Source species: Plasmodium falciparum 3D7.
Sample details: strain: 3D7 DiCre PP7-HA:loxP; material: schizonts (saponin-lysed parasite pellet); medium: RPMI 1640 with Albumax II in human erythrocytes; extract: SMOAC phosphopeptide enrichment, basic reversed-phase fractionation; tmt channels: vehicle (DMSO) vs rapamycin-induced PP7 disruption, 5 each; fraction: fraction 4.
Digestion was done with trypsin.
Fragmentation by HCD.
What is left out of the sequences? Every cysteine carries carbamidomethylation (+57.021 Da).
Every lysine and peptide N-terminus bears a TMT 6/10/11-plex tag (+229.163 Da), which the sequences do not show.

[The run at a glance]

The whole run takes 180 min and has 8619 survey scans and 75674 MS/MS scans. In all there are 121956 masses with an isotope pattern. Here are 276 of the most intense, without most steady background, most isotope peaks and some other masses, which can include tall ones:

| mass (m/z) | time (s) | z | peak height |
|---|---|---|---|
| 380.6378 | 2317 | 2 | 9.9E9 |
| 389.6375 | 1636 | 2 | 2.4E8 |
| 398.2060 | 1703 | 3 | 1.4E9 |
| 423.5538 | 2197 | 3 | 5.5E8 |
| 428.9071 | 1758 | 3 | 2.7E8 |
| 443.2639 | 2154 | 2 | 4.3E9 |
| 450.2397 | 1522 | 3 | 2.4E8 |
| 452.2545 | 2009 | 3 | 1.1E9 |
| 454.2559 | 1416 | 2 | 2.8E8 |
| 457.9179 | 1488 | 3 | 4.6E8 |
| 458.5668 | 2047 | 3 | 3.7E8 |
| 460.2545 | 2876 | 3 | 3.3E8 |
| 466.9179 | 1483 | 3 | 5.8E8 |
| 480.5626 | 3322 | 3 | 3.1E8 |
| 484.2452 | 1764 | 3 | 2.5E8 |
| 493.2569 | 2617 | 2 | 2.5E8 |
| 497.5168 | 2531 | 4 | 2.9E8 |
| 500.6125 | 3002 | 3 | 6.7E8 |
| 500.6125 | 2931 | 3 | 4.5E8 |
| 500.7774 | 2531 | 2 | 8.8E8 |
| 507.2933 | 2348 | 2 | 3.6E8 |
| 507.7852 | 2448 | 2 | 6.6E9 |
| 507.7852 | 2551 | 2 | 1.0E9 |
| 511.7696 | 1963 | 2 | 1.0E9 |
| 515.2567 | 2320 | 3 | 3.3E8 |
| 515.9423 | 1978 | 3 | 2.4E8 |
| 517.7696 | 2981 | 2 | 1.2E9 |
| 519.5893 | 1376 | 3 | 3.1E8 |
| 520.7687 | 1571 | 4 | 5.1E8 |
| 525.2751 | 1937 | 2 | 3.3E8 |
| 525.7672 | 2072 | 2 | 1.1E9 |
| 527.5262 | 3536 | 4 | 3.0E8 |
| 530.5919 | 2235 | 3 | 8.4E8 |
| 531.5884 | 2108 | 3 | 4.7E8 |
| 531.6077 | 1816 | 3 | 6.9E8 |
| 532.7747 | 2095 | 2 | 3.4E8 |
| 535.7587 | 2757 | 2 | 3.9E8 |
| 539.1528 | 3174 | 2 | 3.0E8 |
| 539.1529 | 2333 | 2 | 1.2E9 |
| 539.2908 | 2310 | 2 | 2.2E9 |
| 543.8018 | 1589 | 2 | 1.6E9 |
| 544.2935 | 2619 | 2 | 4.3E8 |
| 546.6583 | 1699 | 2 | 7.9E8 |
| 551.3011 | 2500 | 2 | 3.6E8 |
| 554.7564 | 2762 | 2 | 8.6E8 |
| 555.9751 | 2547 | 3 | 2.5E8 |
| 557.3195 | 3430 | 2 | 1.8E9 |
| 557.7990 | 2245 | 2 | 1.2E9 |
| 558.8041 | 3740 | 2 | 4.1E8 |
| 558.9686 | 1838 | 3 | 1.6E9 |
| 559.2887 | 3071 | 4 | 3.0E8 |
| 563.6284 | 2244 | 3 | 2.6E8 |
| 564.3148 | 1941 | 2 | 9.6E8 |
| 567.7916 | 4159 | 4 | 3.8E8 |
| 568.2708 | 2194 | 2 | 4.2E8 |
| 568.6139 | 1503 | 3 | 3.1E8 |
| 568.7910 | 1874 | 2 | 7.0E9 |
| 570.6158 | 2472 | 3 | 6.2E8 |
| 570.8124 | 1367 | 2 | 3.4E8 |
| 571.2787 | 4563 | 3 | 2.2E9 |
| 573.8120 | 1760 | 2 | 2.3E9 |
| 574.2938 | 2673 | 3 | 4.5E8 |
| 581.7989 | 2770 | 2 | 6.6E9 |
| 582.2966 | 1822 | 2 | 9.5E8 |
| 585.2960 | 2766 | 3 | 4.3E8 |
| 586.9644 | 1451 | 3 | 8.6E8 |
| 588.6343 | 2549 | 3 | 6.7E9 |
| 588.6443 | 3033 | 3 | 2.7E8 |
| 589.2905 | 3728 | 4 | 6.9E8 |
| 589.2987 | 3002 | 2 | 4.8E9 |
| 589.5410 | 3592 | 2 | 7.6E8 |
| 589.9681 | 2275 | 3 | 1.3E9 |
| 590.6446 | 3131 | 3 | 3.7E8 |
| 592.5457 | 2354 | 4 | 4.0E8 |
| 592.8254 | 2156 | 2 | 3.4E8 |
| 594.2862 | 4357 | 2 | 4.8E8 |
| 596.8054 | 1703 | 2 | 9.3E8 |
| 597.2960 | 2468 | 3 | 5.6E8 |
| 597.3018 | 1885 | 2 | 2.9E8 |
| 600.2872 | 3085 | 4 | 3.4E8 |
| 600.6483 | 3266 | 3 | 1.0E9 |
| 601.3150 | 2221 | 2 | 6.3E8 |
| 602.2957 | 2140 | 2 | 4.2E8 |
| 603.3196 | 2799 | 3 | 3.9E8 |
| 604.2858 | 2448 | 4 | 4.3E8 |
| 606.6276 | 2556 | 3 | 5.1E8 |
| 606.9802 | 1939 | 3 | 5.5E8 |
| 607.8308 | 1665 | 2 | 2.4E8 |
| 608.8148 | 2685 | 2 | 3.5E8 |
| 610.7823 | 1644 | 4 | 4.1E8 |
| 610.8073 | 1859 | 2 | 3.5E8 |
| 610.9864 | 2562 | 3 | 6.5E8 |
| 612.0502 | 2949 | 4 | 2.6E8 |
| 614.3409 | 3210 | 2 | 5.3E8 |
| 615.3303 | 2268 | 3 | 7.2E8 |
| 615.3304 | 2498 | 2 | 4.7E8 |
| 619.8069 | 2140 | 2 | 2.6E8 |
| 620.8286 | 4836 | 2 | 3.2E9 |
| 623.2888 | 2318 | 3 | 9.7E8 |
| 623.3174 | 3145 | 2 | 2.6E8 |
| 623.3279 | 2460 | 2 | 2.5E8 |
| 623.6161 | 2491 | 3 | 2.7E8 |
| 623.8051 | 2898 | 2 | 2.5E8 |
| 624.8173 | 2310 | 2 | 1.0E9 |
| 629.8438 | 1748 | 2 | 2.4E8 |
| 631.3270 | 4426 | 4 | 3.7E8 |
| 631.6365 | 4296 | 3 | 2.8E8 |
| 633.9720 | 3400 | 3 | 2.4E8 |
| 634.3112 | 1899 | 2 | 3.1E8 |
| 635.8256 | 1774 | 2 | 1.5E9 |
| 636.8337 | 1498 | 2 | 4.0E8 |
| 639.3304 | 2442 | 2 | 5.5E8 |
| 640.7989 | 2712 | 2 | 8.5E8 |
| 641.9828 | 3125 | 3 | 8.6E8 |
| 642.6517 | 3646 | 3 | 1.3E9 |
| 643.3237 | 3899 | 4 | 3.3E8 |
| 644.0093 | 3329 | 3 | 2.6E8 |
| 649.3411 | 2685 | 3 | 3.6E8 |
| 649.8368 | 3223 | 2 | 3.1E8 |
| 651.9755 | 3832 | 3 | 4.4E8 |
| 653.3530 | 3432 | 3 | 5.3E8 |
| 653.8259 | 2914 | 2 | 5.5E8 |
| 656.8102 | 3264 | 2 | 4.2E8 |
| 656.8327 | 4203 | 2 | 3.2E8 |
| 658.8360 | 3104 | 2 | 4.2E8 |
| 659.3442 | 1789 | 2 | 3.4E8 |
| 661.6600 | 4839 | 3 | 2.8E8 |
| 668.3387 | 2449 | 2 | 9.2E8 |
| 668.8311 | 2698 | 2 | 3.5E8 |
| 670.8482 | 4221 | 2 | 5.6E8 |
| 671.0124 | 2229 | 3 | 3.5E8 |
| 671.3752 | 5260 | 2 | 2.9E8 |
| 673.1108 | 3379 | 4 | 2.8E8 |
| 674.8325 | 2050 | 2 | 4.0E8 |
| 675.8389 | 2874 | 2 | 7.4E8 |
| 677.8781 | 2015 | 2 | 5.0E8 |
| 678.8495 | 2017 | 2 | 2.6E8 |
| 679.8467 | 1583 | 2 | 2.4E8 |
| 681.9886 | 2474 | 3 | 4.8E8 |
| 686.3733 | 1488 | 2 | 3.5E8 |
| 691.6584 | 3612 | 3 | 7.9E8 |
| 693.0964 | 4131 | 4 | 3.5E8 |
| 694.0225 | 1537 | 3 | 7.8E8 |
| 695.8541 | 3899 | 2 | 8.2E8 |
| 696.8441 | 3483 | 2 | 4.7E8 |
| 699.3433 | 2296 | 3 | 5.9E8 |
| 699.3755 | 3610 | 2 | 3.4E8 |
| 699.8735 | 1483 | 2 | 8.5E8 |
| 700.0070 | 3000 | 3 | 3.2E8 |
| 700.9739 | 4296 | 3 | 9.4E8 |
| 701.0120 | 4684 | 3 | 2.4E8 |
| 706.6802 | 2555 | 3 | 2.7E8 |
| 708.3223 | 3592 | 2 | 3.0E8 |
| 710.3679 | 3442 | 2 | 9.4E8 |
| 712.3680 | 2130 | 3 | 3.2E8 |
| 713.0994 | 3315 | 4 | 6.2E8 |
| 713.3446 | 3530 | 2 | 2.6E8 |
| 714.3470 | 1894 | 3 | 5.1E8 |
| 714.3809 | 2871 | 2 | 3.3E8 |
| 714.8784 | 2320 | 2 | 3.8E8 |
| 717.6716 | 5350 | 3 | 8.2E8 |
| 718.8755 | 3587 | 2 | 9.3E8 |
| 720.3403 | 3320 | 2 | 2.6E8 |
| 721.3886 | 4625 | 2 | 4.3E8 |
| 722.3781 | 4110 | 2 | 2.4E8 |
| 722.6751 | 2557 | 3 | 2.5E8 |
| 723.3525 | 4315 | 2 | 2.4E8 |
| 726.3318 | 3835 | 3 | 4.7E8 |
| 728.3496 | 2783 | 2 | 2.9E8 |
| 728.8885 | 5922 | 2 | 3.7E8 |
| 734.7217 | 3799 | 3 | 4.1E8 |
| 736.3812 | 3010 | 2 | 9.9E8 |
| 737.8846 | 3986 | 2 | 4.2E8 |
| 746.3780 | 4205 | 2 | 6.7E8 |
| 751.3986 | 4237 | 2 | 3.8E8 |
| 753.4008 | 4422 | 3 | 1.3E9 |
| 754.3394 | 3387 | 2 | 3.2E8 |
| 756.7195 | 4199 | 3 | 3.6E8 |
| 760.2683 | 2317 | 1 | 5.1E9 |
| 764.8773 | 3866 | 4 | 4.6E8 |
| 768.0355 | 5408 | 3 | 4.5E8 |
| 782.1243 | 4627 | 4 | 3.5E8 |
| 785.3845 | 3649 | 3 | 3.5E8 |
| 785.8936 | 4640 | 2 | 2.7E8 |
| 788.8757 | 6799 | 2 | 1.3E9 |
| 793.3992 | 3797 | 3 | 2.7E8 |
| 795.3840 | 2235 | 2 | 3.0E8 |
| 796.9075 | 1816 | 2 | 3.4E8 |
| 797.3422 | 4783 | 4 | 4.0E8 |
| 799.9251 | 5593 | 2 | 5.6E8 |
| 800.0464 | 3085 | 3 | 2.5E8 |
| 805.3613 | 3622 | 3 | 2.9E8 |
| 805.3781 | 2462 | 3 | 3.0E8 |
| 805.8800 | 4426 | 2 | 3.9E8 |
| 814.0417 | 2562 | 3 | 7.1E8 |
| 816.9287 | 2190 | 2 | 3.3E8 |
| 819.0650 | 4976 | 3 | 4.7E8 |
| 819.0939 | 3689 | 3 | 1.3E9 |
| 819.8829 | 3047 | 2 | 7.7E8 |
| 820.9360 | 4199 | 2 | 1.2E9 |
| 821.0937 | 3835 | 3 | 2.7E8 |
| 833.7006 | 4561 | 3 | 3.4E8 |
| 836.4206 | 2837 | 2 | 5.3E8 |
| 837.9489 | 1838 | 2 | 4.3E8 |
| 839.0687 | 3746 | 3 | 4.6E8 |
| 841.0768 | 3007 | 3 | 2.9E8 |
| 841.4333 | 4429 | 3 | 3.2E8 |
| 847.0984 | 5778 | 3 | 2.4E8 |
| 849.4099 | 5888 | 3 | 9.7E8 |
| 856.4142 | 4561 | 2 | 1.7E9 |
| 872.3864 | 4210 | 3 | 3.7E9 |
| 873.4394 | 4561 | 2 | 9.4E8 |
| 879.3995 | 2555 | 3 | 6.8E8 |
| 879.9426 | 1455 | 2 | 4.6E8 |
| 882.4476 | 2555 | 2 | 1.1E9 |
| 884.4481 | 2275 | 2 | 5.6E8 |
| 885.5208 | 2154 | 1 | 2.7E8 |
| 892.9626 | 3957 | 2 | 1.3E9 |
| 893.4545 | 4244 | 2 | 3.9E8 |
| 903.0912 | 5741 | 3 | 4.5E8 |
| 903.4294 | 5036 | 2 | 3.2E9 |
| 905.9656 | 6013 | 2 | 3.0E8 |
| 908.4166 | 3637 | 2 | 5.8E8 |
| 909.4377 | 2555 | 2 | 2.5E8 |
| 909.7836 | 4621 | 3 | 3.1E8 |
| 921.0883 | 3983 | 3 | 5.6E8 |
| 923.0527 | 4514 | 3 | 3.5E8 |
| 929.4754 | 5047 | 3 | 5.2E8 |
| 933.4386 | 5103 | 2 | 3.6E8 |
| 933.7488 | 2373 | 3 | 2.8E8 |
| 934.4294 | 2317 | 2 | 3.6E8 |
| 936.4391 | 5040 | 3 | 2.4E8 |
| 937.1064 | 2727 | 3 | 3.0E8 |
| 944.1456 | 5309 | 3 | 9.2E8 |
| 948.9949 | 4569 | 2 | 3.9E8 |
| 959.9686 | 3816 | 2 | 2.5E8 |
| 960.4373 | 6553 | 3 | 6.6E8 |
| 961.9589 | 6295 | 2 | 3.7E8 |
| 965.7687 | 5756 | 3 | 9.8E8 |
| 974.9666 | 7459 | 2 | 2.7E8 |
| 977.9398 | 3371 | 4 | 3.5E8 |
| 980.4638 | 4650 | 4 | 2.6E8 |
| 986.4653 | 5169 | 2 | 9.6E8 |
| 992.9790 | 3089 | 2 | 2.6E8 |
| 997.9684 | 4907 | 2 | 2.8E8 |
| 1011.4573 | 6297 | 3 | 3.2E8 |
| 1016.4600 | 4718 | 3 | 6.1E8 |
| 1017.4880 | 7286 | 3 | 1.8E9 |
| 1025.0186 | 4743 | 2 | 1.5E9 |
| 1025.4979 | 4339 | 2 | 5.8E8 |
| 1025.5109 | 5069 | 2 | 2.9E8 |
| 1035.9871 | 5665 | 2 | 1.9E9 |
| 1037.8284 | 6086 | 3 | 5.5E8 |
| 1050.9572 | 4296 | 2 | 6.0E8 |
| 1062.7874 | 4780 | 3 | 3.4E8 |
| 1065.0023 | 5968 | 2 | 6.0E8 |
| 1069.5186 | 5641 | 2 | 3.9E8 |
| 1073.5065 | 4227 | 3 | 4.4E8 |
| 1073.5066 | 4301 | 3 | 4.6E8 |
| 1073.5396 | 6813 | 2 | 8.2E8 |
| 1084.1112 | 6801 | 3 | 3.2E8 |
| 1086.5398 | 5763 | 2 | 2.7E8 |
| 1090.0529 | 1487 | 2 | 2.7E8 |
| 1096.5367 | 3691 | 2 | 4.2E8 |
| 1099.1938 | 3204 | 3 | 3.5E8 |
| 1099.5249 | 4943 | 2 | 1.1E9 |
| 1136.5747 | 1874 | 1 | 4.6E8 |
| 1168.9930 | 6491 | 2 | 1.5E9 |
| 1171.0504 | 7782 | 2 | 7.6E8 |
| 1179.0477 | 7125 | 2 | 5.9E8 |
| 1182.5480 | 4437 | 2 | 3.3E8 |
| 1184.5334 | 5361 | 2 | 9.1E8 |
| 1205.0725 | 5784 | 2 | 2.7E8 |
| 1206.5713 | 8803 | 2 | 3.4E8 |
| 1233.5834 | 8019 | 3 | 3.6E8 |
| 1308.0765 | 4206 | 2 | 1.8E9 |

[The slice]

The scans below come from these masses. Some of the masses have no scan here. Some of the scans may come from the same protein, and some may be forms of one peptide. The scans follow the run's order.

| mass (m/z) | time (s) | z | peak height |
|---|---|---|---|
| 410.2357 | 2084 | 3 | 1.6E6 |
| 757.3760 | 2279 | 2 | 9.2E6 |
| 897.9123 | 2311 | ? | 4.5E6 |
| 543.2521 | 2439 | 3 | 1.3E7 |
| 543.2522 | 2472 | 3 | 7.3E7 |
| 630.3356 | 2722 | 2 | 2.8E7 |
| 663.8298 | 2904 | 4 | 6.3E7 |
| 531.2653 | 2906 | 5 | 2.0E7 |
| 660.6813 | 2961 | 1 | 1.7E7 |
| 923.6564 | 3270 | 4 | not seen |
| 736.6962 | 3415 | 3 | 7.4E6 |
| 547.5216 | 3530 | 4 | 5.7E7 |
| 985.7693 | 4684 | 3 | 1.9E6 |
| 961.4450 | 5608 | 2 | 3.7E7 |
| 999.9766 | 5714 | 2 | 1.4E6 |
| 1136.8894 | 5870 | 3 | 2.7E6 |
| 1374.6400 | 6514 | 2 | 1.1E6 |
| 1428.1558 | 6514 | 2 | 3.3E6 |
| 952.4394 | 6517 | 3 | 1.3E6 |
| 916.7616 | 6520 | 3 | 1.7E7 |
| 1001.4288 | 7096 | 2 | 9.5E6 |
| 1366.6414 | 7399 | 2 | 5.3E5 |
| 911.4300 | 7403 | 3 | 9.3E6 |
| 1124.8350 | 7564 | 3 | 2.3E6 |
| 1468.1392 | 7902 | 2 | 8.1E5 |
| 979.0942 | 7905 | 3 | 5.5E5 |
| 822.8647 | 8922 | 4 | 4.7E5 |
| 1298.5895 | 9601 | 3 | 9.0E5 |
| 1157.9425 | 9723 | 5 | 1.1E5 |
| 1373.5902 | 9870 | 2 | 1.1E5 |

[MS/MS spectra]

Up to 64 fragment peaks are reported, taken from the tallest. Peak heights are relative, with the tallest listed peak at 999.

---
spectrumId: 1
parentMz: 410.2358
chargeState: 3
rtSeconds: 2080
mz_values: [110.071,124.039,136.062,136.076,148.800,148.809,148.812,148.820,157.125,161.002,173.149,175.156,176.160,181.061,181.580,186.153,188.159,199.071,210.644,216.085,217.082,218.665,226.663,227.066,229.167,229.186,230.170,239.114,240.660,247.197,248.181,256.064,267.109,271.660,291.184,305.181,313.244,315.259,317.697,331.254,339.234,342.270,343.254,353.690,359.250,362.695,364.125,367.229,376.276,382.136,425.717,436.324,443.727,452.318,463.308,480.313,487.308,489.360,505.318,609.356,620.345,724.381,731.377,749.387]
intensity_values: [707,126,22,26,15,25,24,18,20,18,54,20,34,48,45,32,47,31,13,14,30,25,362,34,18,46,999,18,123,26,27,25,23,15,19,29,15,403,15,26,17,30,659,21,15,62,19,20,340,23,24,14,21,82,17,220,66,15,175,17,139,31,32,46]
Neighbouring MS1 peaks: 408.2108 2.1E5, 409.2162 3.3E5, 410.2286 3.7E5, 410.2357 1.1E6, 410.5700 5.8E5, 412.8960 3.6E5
Fragment annotation: 376.276 [y1], 505.318 [y2], 620.345 [y3], 609.356 [b4], 724.381 [b5], 359.250 [y1-NH3], 487.308 [y2-H2O], 230.170 [tag ion]
Peptide candidates:
* APPNDEK [90%]

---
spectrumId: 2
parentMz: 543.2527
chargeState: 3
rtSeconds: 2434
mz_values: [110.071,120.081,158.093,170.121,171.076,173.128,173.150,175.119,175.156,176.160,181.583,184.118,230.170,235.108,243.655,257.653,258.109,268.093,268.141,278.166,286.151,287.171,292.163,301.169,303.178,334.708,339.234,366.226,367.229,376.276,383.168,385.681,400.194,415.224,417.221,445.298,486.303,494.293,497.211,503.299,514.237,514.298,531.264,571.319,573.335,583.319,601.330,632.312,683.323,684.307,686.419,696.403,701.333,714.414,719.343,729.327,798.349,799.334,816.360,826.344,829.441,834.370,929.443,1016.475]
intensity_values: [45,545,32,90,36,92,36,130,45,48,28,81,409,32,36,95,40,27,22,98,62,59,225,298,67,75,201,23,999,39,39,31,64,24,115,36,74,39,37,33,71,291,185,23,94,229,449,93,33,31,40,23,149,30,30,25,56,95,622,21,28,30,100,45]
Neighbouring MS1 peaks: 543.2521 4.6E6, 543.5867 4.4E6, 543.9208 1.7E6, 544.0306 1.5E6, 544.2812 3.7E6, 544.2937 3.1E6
Fragment annotation: 175.119 [y1], 303.178 [y2], 417.221 [y3], 531.264 [y4], 632.312 [y5], 367.229 [b1], 184.118 [b1 2+], 514.298 [b2], 257.653 [b2 2+], 601.330 [b3], 301.169 [b3 2+], 714.414 [b4], 829.441 [b5], 415.224 [b5 2+], 158.093 [y1-NH3], 286.151 [y2-NH3], 400.194 [y3-NH3], 514.237 [y4-NH3], 701.333 [y6-H3PO4], 816.360 [y7-H3PO4], 929.443 [y8-H3PO4], 1016.475 [y9-H3PO4], 583.319 [b3-H2O], 292.163 [b3-H2O 2+], 696.403 [b4-H2O], 339.234 [a1], 486.303 [a2], 573.335 [a3], 686.419 [a4], 235.108 [int FS], 110.071 [imm. H], 120.081 [imm. F], 230.170 [tag ion]
Peptide candidates:
* HFSIDS[+79.9663]TNNQR [98%]

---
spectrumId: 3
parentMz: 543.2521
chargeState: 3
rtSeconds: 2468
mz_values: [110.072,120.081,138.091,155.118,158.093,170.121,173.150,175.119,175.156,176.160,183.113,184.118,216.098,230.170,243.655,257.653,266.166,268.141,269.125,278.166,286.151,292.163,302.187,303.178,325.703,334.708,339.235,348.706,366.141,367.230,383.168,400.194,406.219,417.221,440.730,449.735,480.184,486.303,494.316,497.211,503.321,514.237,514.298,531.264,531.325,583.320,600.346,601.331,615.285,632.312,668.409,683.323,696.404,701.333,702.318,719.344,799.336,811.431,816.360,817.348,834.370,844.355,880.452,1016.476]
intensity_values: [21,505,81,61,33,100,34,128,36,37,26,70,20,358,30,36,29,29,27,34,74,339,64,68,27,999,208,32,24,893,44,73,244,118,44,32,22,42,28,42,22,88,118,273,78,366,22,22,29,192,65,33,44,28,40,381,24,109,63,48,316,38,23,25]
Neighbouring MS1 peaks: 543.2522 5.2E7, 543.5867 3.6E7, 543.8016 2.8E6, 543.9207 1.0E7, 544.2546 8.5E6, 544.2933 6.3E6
Same precursor as scan 2. A modification may sit on another residue here, which would move the fragments between the two sites. The peaks in common include scan 2's b1 2+, b2, b2 2+, y1, y2, y3, y4 and y5.
Fragment annotation: 175.119 [y1], 303.178 [y2], 417.221 [y3], 531.264 [y4], 632.312 [y5], 719.344 [y6], 834.370 [y7], 367.230 [b1], 184.118 [b1 2+], 514.298 [b2], 257.653 [b2 2+], 158.093 [y1-NH3], 286.151 [y2-NH3], 400.194 [y3-NH3], 514.237 [y4-NH3], 615.285 [y5-NH3], 701.333 [y6-H2O], 702.318 [y6-NH3], 816.360 [y7-H2O], 817.348 [y7-NH3], 1016.476 [y9-H3PO4], 583.320 [b3-H3PO4], 292.163 [b3-H3PO4 2+], 696.404 [b4-H3PO4], 348.706 [b4-H3PO4 2+], 811.431 [b5-H3PO4], 406.219 [b5-H3PO4 2+], 449.735 [b6-H3PO4 2+], 339.235 [a1], 486.303 [a2], 216.098 [int TN], 110.072 [imm. H], 120.081 [imm. F], 230.170 [tag ion]
Peptide candidates:
* HFS[+79.9663]IDSTNNQR [99%]

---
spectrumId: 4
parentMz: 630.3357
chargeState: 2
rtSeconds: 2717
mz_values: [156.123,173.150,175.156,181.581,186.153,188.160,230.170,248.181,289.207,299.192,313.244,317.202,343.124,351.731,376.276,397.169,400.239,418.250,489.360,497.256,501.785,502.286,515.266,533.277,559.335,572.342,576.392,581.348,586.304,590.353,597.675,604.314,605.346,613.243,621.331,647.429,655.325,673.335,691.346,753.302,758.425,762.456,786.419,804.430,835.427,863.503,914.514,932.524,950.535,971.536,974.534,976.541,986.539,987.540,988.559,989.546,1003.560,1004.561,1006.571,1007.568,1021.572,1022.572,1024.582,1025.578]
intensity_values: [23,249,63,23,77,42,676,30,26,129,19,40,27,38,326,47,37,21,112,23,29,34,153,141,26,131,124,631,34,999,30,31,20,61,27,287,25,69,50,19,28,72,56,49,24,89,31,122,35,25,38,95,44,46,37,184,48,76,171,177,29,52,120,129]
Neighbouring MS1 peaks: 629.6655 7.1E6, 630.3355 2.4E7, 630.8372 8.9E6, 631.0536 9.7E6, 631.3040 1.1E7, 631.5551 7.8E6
Fragment annotation: 376.276 [y1], 489.360 [y2], 576.392 [y3], 647.429 [y4], 762.456 [y5], 863.503 [y6], 397.169 [b1], 613.243 [b3], 400.239 [b2-H3PO4], 515.266 [b3-H3PO4], 586.304 [b4-H3PO4], 673.335 [b5-H3PO4], 753.302 [b5-H2O], 786.419 [b6-H3PO4], 581.348 [precursor-H3PO4 2+], 621.331 [precursor-H2O 2+], 230.170 [tag ion]
Peptide candidates:
* S[+79.9663]TDASLK [99%]

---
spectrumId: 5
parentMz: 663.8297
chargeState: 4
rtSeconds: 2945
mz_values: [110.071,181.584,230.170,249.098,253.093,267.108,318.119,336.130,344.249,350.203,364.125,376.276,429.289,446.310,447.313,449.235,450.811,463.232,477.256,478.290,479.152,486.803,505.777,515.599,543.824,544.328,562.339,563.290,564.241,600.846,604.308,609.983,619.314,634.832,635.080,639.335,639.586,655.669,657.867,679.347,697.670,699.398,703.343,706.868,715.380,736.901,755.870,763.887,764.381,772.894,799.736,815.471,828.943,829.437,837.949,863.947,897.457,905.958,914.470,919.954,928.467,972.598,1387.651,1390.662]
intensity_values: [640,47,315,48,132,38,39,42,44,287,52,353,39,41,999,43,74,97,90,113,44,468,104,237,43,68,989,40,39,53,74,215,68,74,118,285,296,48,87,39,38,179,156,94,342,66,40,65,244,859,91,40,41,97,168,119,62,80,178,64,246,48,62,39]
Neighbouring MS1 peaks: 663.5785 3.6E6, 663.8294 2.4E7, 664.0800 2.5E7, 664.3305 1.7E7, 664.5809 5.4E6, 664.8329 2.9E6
Fragment annotation: 376.276 [y1], 447.313 [y2], 562.339 [y3], 699.398 [y4], 350.203 [y4 2+], 429.289 [b3 2+], 972.598 [b4], 486.803 [b4 2+], 543.824 [b5 2+], 600.846 [b6 2+], 657.867 [b7 2+], 715.380 [b8 2+], 477.256 [b8 3+], 772.894 [b9 2+], 515.599 [b9 3+], 829.437 [b10 2+], 544.328 [y3-H2O], 897.457 [y6-H3PO4], 449.235 [y6-H3PO4 2+], 505.777 [y7-H3PO4 2+], 563.290 [y8-H3PO4 2+], 478.290 [b4-NH3 2+], 706.868 [b8-NH3 2+], 763.887 [b9-H2O 2+], 764.381 [b9-NH3 2+], 863.947 [b11-H3PO4 2+], 928.467 [b12-H3PO4 2+], 639.335 [precursor-H3PO4 4+], 249.098 [int EH-H2O], 253.093 [int HD], 267.108 [int EH], 110.071 [imm. H], 230.170 [tag ion], 639.586 [precursor-H3PO4 4+ isotope]
Peptide candidates:
* RKNDNNNDDIS[+79.9663]EHDAK [99%]

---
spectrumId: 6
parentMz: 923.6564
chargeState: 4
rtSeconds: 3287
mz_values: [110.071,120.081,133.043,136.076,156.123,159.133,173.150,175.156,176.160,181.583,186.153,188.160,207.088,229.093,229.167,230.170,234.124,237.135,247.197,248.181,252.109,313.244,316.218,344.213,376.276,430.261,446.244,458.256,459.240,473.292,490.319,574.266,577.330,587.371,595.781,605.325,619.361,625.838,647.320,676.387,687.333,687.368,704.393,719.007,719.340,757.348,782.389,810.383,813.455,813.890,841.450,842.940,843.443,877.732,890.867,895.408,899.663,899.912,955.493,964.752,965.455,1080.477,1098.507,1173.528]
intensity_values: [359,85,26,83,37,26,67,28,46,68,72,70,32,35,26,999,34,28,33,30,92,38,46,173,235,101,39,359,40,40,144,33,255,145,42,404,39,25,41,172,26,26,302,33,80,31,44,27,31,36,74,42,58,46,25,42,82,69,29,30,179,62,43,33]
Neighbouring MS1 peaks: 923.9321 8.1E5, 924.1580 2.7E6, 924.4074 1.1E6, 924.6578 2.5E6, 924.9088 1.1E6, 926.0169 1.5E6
Fragment annotation: nothing assigned
Peptide candidates: no confident match

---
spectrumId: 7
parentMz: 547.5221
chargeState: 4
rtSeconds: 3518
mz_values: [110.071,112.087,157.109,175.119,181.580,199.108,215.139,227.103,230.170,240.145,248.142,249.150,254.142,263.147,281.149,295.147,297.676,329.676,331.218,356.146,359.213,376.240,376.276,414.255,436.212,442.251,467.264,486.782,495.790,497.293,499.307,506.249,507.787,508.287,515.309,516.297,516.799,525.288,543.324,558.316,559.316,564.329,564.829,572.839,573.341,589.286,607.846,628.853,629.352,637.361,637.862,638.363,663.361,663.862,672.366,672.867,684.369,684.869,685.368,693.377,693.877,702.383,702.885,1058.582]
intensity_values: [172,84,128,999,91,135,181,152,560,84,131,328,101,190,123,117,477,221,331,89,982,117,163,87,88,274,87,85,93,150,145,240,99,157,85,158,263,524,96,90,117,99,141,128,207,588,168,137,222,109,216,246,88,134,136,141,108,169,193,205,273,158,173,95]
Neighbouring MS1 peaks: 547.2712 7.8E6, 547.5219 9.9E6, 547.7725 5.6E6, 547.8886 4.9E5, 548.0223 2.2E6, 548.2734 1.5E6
Fragment annotation: nothing assigned
Peptide candidates: unknown

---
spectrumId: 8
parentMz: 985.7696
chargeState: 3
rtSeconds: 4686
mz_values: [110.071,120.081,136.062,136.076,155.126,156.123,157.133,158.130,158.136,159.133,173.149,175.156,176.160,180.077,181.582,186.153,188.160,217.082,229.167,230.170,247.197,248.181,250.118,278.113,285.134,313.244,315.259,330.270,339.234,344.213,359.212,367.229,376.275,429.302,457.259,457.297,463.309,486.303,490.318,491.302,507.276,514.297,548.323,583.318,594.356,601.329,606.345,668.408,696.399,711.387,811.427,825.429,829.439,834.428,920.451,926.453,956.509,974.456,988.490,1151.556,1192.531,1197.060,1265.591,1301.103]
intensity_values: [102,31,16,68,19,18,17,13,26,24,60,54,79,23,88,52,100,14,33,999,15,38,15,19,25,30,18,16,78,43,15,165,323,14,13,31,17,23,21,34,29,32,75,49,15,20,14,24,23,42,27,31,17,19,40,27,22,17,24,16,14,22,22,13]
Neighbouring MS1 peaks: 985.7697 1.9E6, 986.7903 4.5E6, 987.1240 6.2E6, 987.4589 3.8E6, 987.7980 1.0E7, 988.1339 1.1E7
Fragment annotation: 376.275 [y1], 491.302 [y2], 548.323 [y3], 711.387 [y4], 825.429 [y5], 988.490 [y6], 1151.556 [y7], 1265.591 [y8], 367.229 [b1], 514.297 [b2], 601.329 [b3], 829.439 [b5], 583.318 [b3-H2O], 696.399 [b4-H2O], 811.427 [b5-H2O], 339.234 [a1], 486.303 [a2], 110.071 [imm. H], 120.081 [imm. F], 136.076 [imm. Y], 230.170 [tag ion]
Peptide candidates:
* HFSIDS[+79.9663]T[+79.9663]NNQRNYYNYGDK isolated at M+1 [75%]
* HFS[+79.9663]IDS[+79.9663]TNNQRNYYNYGDK isolated at M+1 [15%]
* HFS[+79.9663]IDST[+79.9663]NNQRNYYNYGDK isolated at M+1 [5%]
These differ only in where the modification sits.

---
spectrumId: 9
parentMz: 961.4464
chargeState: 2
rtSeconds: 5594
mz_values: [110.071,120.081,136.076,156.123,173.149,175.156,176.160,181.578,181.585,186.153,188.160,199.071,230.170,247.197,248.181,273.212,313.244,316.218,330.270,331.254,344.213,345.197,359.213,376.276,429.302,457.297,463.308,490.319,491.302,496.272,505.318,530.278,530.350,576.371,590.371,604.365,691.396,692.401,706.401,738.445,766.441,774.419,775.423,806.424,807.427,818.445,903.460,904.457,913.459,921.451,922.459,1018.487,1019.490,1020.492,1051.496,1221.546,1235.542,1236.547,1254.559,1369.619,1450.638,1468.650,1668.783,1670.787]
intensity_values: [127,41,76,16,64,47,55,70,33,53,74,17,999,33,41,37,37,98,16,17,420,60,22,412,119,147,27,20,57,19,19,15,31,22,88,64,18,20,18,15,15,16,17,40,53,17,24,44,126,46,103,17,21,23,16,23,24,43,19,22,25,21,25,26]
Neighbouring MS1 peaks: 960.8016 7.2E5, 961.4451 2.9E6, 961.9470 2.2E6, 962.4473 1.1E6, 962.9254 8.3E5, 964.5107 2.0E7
Fragment annotation: 376.276 [y1], 491.302 [y2], 590.371 [y3], 344.213 [b1], 457.297 [b2], 604.365 [b3], 691.396 [b4], 806.424 [b5], 921.451 [b6], 774.419 [y5-H3PO4], 903.460 [y6-H3PO4], 1018.487 [y7-H3PO4], 316.218 [a1], 429.302 [a2], 576.371 [a3], 120.081 [imm. F], 230.170 [tag ion], 1019.490 [y7-H3PO4 isotope], 1020.492 [y7-H3PO4 2nd isotope]
Peptide candidates:
* NIFSDDES[+79.9663]DVDK [99%]

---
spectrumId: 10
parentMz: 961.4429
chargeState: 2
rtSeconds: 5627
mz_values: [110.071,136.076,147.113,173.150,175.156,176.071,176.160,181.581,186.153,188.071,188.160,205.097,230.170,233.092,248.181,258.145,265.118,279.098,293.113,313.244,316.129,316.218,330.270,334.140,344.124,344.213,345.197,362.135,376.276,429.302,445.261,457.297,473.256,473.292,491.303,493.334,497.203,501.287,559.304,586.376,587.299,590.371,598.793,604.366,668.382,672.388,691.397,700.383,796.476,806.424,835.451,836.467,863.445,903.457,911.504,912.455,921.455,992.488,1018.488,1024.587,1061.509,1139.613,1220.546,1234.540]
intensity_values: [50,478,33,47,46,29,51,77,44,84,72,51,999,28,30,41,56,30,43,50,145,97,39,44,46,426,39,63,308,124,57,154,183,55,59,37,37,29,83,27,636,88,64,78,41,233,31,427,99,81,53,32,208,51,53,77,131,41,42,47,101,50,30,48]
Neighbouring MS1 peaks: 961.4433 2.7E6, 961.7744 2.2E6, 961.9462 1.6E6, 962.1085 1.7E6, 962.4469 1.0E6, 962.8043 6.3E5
Same precursor as scan 9. Recurring here: scan 9's b2, b3, b4, b5, b6, y1, y2 and y3.
Fragment annotation: 376.276 [y1], 491.303 [y2], 590.371 [y3], 344.213 [b1], 457.297 [b2], 604.366 [b3], 691.397 [b4], 806.424 [b5], 921.455 [b6], 473.292 [y2-H2O], 1018.488 [y7-H3PO4], 1220.546 [y9-H3PO4], 1234.540 [b9-H3PO4], 316.218 [a1], 429.302 [a2], 912.455 [precursor-H3PO4 2+], 230.170 [tag ion]
Peptide candidates:
* NIFSDDES[+79.9663]DVDK [99%]

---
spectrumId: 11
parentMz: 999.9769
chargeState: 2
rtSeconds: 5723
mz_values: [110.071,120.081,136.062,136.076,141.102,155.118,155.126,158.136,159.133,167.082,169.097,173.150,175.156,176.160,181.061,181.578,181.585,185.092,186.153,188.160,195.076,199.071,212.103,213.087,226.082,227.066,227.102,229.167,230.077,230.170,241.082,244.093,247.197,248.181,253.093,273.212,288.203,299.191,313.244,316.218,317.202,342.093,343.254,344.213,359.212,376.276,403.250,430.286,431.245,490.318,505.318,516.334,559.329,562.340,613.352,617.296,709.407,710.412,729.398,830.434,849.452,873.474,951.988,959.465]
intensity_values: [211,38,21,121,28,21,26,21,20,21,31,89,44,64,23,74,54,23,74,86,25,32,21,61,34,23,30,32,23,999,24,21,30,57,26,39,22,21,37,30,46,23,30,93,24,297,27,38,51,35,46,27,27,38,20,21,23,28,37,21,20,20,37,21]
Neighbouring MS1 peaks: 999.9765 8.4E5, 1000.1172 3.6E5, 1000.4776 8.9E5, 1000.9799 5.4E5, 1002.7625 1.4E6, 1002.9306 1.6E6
Fragment annotation: 376.276 [y1], 505.318 [y2], 562.340 [y3], 709.407 [y4], 344.213 [b1], 431.245 [b2], 613.352 [b4-H3PO4], 316.218 [a1], 403.250 [a2], 516.334 [a3], 120.081 [imm. F], 136.076 [imm. Y], 230.170 [tag ion]
Peptide candidates:
* NSIS[+79.9663]ESEAYFGEK [35%]
* NSISES[+79.9663]EAYFGEK [25%]
* NSISESEAY[+79.9663]FGEK [20%]
* something else [20%]
These differ only in where the modification sits.

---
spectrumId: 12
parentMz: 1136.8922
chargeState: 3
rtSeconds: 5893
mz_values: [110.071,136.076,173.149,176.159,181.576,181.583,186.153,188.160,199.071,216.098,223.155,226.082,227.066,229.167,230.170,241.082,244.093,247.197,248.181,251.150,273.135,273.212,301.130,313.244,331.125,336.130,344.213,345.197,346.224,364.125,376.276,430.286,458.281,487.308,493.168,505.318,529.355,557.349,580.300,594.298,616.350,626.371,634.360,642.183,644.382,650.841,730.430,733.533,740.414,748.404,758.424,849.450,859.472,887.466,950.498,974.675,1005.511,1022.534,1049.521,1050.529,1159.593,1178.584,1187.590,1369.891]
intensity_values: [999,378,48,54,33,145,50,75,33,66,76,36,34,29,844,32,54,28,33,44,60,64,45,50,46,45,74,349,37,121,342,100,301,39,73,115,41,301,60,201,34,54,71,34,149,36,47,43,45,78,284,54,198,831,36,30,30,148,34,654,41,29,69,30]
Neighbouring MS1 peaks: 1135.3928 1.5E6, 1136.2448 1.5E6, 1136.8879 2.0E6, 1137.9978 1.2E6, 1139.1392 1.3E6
Fragment annotation: nothing assigned
Peptide candidates: not identified
Some peaks fit a peptide that may have been co-isolated: DIVSNEYHILVNTDEEENNTTNEEK, 3+, precursor 1136.56. Ions: 376.276 [y1], 458.281 [b2], 505.318 [y2], 557.349 [b3], 634.360 [y3], 644.382 [b4], 748.404 [y4], 758.424 [b5], 849.450 [y5], 887.466 [b6], 950.498 [y6], 1050.529 [b7], 1178.584 [y8], 1187.590 [b8]

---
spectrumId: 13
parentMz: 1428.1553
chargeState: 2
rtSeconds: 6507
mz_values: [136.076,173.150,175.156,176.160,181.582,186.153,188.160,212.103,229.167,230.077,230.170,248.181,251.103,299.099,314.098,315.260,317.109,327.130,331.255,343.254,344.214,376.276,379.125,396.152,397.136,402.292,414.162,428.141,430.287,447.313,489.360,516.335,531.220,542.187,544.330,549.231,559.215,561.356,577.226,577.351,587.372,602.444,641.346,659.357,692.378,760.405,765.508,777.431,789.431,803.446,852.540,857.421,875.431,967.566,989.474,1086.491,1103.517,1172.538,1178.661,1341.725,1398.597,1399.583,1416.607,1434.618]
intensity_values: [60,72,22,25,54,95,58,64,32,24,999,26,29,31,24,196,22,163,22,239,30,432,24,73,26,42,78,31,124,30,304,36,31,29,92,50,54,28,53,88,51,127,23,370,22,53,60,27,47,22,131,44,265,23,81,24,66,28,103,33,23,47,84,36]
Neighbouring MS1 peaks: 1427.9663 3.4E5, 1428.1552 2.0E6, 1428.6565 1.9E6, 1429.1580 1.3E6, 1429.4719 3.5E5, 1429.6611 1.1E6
Fragment annotation: 376.276 [y1], 489.360 [y2], 602.444 [y3], 765.508 [y4], 852.540 [y5], 967.566 [y6], 1178.661 [y8], 1341.725 [y9], 343.254 [b1], 430.287 [b2], 544.330 [b3], 659.357 [b4], 760.405 [b5], 875.431 [b6], 989.474 [b7], 1103.517 [b8], 641.346 [b4-H2O], 857.421 [b6-H2O], 1086.491 [b8-NH3], 1172.538 [b9-H3PO4], 1416.607 [b11-H3PO4], 315.260 [a1], 402.292 [a2], 516.335 [a3], 212.103 [int PN], 230.077 [int ND], 251.103 [int SY], 299.099 [int SND-H2O], 317.109 [int SND], 327.130 [int PND], 414.162 [int PNDS], 577.226 [int PNDSY], 136.076 [imm. Y], 230.170 [tag ion]
Peptide candidates:
* LSNDTDNNS[+79.9663]EDYPNDSYILK [95%]

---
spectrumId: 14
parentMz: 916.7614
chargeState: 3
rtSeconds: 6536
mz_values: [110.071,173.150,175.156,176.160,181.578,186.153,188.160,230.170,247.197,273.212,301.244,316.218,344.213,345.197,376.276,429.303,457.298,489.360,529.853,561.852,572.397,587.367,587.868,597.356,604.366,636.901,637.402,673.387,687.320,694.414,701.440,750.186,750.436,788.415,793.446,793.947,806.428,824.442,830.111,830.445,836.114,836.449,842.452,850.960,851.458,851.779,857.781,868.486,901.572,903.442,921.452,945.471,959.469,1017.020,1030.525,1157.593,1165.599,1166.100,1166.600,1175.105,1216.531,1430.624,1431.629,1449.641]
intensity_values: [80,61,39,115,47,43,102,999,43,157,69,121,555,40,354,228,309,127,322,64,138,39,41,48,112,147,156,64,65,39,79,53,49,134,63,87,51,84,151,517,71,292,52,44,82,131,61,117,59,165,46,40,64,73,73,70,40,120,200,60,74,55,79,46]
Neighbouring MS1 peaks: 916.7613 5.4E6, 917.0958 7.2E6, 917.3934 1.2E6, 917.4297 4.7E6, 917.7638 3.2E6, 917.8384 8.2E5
Compared with scan 9, this peptide measures about 826.38 Da heavier. Recurring here: scan 9's b1, b2, b3 and y1.
Fragment annotation: 376.276 [y1], 489.360 [y2], 561.852 [y5 2+], 344.213 [b1], 457.298 [b2], 604.366 [b3], 572.397 [y3-CH4SO], 701.440 [y4-CH4SO], 529.853 [y5-CH4SO 2+], 673.387 [b4-H3PO4], 788.415 [b5-H3PO4], 903.442 [b6-H3PO4], 316.218 [a1], 429.303 [a2], 230.170 [tag ion]
Peptide candidates:
* NIFS[+79.9663]DDES[+79.9663]DVDKEM[+15.9949]IK [99%]

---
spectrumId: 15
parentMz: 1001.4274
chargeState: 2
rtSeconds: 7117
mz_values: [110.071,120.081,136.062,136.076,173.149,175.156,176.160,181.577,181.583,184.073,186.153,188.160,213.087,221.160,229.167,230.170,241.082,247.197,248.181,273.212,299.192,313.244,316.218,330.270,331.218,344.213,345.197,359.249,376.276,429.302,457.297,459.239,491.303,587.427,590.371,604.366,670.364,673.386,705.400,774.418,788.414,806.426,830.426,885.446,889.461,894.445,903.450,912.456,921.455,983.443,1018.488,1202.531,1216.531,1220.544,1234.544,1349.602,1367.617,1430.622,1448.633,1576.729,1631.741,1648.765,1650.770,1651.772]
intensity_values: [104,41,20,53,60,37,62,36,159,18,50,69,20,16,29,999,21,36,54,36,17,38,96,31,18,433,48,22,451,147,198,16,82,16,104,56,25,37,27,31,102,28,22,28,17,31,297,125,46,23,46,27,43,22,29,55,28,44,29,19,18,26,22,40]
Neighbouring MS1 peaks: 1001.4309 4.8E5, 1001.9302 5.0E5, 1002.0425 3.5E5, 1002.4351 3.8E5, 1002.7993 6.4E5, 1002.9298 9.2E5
Against scan 9, this peptide measures about 79.96 Da heavier. The peaks in common include that scan's b1, b2, b3, y1, y2 and y3.
Fragment annotation: 376.276 [y1], 491.303 [y2], 590.371 [y3], 705.400 [y4], 344.213 [b1], 457.297 [b2], 604.366 [b3], 359.249 [y1-NH3], 774.418 [y5-H3PO4], 1018.488 [y7-H3PO4], 673.386 [b4-H3PO4], 788.414 [b5-H3PO4], 316.218 [a1], 429.302 [a2], 120.081 [imm. F], 230.170 [tag ion]
Peptide candidates:
* NIFS[+79.9663]DDES[+79.9663]DVDK [99%]

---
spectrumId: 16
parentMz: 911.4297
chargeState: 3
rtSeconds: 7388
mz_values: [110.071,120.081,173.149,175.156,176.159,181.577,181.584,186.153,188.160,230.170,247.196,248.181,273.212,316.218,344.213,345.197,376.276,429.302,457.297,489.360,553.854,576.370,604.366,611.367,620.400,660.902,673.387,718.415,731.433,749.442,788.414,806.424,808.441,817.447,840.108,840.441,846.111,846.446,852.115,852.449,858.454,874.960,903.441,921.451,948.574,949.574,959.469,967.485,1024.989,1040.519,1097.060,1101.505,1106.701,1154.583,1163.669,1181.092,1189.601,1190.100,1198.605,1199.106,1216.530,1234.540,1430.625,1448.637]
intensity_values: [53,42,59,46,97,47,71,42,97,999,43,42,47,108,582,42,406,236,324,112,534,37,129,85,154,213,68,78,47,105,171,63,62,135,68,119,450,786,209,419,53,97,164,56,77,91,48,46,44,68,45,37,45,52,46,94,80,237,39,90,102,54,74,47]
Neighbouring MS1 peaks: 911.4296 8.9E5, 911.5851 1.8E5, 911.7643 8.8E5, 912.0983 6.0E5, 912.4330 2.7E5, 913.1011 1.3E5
Against scan 14, the neutral mass is about 16.00 Da lighter. Shared peaks include scan 14's b1, b2, b3, y1 and y2. Moved by the same mass, divided by the ion's charge: scan 14's y5 2+ to 553.854.
Fragment annotation: 376.276 [y1], 489.360 [y2], 620.400 [y3], 749.442 [y4], 1106.701 [y5], 553.854 [y5 2+], 611.367 [y6 2+], 660.902 [y7 2+], 718.415 [y8 2+], 344.213 [b1], 457.297 [b2], 604.366 [b3], 731.433 [y4-H2O], 817.447 [y10-H3PO4 2+], 874.960 [y11-H3PO4 2+], 673.387 [b4-H3PO4], 788.414 [b5-H3PO4], 903.441 [b6-H3PO4], 316.218 [a1], 429.302 [a2], 576.370 [a3], 120.081 [imm. F], 230.170 [tag ion]
Peptide candidates:
* NIFS[+79.9663]DDES[+79.9663]DVDKEMIK [99%]

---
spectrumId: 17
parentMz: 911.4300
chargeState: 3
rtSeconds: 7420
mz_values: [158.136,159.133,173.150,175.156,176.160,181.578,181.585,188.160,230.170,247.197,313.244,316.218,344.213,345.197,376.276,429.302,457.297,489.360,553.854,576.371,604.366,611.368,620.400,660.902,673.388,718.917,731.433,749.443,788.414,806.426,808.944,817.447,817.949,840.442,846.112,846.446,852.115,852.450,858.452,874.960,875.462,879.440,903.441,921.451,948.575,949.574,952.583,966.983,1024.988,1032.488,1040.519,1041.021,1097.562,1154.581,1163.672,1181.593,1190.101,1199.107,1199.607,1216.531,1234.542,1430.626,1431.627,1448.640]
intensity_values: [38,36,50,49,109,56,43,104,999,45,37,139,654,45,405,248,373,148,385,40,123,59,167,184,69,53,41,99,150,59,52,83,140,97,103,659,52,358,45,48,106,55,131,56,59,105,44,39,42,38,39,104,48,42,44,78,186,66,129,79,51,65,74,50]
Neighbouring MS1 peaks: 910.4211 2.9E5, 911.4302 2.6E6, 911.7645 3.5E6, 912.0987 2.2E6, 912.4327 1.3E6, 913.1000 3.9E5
The same precursor as scan 16. Shared peaks include scan 16's b3, y1, y2, y3, y4, y5 2+, y6 2+ and y7 2+.
Fragment annotation: 376.276 [y1], 489.360 [y2], 620.400 [y3], 749.443 [y4], 553.854 [y5 2+], 611.368 [y6 2+], 660.902 [y7 2+], 344.213 [b1], 457.297 [b2], 604.366 [b3], 731.433 [y4-H2O], 817.447 [y10-H3PO4 2+], 874.960 [y11-H3PO4 2+], 673.388 [b4-H3PO4], 788.414 [b5-H3PO4], 903.441 [b6-H3PO4], 1032.488 [b7-H3PO4], 316.218 [a1], 429.302 [a2], 576.371 [a3], 230.170 [tag ion], 817.949 [y10-H3PO4 2+ isotope]
Peptide candidates:
* NIFS[+79.9663]DDES[+79.9663]DVDKEMIK [99%]

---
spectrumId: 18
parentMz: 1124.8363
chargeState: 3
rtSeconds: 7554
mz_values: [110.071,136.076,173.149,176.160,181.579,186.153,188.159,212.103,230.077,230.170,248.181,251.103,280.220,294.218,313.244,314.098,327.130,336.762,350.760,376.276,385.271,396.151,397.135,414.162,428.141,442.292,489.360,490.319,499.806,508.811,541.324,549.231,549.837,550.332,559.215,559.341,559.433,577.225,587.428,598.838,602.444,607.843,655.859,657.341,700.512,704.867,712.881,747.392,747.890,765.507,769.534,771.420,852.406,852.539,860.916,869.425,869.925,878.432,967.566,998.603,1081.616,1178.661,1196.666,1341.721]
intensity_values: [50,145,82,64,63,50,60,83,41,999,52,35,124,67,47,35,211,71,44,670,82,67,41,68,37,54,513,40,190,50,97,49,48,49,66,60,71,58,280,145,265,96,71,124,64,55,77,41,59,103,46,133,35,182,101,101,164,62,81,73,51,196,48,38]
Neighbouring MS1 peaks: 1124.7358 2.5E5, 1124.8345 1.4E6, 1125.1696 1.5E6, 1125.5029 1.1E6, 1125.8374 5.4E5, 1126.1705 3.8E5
Relative to scan 13, this peptide measures about 517.19 Da heavier. Recurring here: that scan's y1, y2, y3, y4, y5, y6 and y8.
Fragment annotation: 376.276 [y1], 489.360 [y2], 602.444 [y3], 765.507 [y4], 852.539 [y5], 967.566 [y6], 1081.616 [y7], 1178.661 [y8], 587.428 [b1], 294.218 [b1 2+], 700.512 [b2], 350.760 [b2 2+], 769.534 [b3-H3PO4], 385.271 [b3-H3PO4 2+], 442.292 [b4-H3PO4 2+], 998.603 [b5-H3PO4], 499.806 [b5-H3PO4 2+], 550.332 [b6-H3PO4 2+], 607.843 [b7-H3PO4 2+], 559.433 [a1], 212.103 [int PN], 230.077 [int ND], 251.103 [int SY], 327.130 [int PND], 414.162 [int PNDS], 577.225 [int PNDSY], 136.076 [imm. Y], 230.170 [tag ion]
Peptide candidates:
* KLS[+79.9663]NDTDNNS[+79.9663]EDY[+79.9663]PNDSYILK [90%]
* KLS[+79.9663]NDT[+79.9663]DNNS[+79.9663]EDYPNDSYILK [10%]
These differ only in where the modification sits.

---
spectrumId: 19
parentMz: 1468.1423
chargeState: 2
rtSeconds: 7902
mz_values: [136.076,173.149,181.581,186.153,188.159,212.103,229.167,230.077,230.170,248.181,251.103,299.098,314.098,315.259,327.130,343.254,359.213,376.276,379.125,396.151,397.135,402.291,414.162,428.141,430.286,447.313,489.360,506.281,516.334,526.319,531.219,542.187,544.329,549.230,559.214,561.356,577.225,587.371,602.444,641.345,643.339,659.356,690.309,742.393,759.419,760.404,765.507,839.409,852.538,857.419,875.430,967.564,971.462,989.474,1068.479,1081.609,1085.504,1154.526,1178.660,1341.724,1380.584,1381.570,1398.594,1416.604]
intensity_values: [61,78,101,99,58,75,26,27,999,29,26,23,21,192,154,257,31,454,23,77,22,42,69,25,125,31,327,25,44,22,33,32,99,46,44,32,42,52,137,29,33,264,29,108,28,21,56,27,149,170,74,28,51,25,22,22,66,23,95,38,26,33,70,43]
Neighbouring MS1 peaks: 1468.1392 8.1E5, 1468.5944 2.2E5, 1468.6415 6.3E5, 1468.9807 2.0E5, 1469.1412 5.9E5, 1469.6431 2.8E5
Against scan 13, this peptide measures about 79.97 Da heavier. Shared peaks include that scan's b7, y1, y2, y3, y4, y5, y6 and y8.
Fragment annotation: 376.276 [y1], 489.360 [y2], 602.444 [y3], 765.507 [y4], 852.538 [y5], 967.564 [y6], 1081.609 [y7], 1178.660 [y8], 343.254 [b1], 430.286 [b2], 544.329 [b3], 659.356 [b4], 760.404 [b5], 875.430 [b6], 989.474 [b7], 526.319 [b3-H2O], 641.345 [b4-H2O], 742.393 [b5-H2O], 857.419 [b6-H2O], 971.462 [b7-H2O], 1085.504 [b8-H2O], 1416.604 [b11-H3PO4], 315.259 [a1], 402.291 [a2], 516.334 [a3], 212.103 [int PN], 230.077 [int ND], 251.103 [int SY], 327.130 [int PND], 414.162 [int PNDS], 577.225 [int PNDSY], 690.309 [int PNDSYI], 136.076 [imm. Y], 230.170 [tag ion]
Peptide candidates:
* LSNDTDNNS[+79.9663]EDY[+79.9663]PNDSYILK [85%]
* LSNDT[+79.9663]DNNS[+79.9663]EDYPNDSYILK [10%]
These differ only in where the modification sits.

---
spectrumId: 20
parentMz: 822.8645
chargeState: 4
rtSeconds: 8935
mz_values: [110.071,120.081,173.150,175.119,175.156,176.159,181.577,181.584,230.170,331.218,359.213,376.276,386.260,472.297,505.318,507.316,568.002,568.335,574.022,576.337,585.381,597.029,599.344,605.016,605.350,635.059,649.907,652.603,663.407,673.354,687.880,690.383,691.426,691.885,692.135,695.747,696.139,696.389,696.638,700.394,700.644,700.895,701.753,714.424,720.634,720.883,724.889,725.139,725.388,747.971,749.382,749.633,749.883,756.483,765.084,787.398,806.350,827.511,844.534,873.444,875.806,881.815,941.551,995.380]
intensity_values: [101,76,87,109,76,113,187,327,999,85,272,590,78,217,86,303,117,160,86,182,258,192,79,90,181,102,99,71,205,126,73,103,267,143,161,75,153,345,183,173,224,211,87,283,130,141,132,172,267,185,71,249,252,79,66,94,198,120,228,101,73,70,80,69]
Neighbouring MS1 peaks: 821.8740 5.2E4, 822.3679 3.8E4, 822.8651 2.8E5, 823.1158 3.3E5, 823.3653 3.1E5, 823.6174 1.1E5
Fragment annotation: nothing assigned
Peptide candidates: not identified

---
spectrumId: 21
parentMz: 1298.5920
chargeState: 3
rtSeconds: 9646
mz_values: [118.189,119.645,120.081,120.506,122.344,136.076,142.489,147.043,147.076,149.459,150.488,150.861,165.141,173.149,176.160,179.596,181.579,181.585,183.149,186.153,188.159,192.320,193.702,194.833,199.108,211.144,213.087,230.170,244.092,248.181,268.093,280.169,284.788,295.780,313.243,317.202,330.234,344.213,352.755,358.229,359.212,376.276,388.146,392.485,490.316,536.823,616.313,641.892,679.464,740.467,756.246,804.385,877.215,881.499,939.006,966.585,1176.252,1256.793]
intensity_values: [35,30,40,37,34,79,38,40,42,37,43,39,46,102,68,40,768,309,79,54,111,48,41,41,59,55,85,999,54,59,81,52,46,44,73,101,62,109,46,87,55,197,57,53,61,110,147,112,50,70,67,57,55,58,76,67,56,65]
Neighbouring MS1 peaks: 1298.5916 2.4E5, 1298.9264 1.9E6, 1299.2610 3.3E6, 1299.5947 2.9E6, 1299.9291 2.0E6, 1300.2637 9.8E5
Fragment annotation: nothing assigned
Peptide candidates: none found

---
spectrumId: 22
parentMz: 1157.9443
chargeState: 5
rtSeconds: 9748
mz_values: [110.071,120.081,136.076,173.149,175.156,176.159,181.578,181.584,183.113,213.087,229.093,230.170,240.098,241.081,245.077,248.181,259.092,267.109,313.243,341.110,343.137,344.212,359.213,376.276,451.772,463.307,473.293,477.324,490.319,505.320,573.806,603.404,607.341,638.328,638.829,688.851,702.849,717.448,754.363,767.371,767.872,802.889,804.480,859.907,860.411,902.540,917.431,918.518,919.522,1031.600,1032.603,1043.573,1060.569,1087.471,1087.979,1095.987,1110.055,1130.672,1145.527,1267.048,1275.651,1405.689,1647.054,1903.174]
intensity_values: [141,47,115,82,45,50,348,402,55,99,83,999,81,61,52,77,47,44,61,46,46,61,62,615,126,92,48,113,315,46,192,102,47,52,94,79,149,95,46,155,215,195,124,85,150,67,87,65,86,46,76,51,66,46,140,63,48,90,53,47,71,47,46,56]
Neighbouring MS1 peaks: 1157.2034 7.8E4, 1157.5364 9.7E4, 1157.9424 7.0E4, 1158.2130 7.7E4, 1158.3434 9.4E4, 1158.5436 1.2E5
Fragment annotation: 376.276 [y1], 490.319 [y2], 603.404 [y3], 717.448 [y4], 804.480 [y5], 918.518 [y6], 1031.600 [y7], 1130.672 [y8], 359.213 [b1], 902.540 [b4], 451.772 [b4 2+], 573.806 [b6 2+], 1275.651 [b7], 638.328 [b7 2+], 702.849 [b8 2+], 767.371 [b9 2+], 802.889 [b10 2+], 859.907 [b11 2+], 1095.987 [b15 2+], 1145.527 [b16 2+], 473.293 [y2-NH3], 1087.471 [b15-NH3 2+], 343.137 [int NNN], 110.071 [imm. H], 230.170 [tag ion], 767.872 [b9 2+ isotope], 860.411 [b11 2+ isotope]
Peptide candidates:
* EKADEDEEEANNNEDVEEQQT[+79.9663]DVGEEHIEGHLNNNIVLNSNINK [90%]

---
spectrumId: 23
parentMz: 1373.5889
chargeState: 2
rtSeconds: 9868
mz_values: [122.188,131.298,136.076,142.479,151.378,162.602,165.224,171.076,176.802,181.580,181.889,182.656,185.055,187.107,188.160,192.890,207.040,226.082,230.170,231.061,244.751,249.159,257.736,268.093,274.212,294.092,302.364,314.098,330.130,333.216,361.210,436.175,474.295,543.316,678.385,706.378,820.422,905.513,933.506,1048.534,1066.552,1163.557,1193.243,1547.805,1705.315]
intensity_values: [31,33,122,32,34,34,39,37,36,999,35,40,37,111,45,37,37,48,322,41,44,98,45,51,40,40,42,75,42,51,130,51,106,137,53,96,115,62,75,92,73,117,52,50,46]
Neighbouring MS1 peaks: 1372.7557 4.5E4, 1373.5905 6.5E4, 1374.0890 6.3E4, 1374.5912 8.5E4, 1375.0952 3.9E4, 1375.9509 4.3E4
Fragment annotation: nothing assigned
Peptide candidates: none found

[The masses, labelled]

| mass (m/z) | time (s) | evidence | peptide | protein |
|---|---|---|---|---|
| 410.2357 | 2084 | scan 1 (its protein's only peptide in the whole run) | APPNDEK | CFA20 domain-containing protein (Q8I419) (rests on one peptide) |
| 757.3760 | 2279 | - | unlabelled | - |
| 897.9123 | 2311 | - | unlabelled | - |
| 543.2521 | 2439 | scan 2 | HFSIDS[+79.9663]TNNQR | Transcription elongation factor SPT5, putative (C6KSV4) |
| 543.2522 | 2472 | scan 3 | HFS[+79.9663]IDSTNNQR | Transcription elongation factor SPT5, putative (C6KSV4) |
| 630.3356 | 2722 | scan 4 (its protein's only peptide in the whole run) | S[+79.9663]TDASLK | Acyl-CoA synthetase (O96232) (rests on one peptide) |
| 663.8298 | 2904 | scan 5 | RKNDNNNDDIS[+79.9663]EHDAK | Transcription elongation factor SPT5, putative (C6KSV4) |
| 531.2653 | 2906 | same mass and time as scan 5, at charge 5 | RKNDNNNDDIS[+79.9663]EHDAK | Transcription elongation factor SPT5, putative (C6KSV4) |
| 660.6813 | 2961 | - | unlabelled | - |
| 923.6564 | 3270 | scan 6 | unlabelled | - |
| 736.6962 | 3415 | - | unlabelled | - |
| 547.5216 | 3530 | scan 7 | unlabelled | - |
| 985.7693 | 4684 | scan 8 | HFSIDS[+79.9663]T[+79.9663]NNQRNYYNYGDK isolated at M+1 (site uncertain) | Transcription elongation factor SPT5, putative (C6KSV4) |
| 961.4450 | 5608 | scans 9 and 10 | NIFSDDES[+79.9663]DVDK | Transcription elongation factor SPT5, putative (C6KSV4) |
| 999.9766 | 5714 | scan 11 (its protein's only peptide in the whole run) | NSIS[+79.9663]ESEAYFGEK (site uncertain) | separase (C0H4T3) (rests on one peptide) |
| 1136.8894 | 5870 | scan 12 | unlabelled | - |
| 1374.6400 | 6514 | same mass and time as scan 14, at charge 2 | NIFS[+79.9663]DDES[+79.9663]DVDKEM[+15.9949]IK | Transcription elongation factor SPT5, putative (C6KSV4) |
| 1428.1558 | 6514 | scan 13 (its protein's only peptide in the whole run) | LSNDTDNNS[+79.9663]EDYPNDSYILK | Zinc finger protein, putative (Q9U0I8) (rests on one peptide) |
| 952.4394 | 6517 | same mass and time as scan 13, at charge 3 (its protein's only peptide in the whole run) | LSNDTDNNS[+79.9663]EDYPNDSYILK | Zinc finger protein, putative (Q9U0I8) (rests on one peptide) |
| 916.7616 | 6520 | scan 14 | NIFS[+79.9663]DDES[+79.9663]DVDKEM[+15.9949]IK | Transcription elongation factor SPT5, putative (C6KSV4) |
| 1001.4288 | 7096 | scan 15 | NIFS[+79.9663]DDES[+79.9663]DVDK | Transcription elongation factor SPT5, putative (C6KSV4) |
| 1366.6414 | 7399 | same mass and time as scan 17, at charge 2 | NIFS[+79.9663]DDES[+79.9663]DVDKEMIK | Transcription elongation factor SPT5, putative (C6KSV4) |
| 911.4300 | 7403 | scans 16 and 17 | NIFS[+79.9663]DDES[+79.9663]DVDKEMIK | Transcription elongation factor SPT5, putative (C6KSV4) |
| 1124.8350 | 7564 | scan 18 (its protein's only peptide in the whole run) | KLS[+79.9663]NDTDNNS[+79.9663]EDY[+79.9663]PNDSYILK (site uncertain) | Zinc finger protein, putative (Q9U0I8) (rests on one peptide) |
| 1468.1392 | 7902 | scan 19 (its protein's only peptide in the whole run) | LSNDTDNNS[+79.9663]EDY[+79.9663]PNDSYILK (site uncertain) | Zinc finger protein, putative (Q9U0I8) (rests on one peptide) |
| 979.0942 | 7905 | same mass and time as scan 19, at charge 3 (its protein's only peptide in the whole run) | LSNDTDNNS[+79.9663]EDY[+79.9663]PNDSYILK (site uncertain) | Zinc finger protein, putative (Q9U0I8) (rests on one peptide) |
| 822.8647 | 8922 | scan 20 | unlabelled | - |
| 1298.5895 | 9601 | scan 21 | unlabelled | - |
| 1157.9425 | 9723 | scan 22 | EKADEDEEEANNNEDVEEQQT[+79.9663]DVGEEHIEGHLNNNIVLNSNINK | - |
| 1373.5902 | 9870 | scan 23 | unlabelled | - |

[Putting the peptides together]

- Scans 2, 3, 5, 8, 9, 10, 14, 15, 16 and 17: 5 peptides of Transcription elongation factor SPT5, putative (PF3D7_0610900, C6KSV4). These scans cover residues 13-28, 32-47 and 987-1005 of its 1280 residues.
- Scans 13, 18 and 19: 2 peptides of Zinc finger protein, putative (PF3D7_0409800, Q9U0I8). These scans cover residues 406-426 of its 575 residues.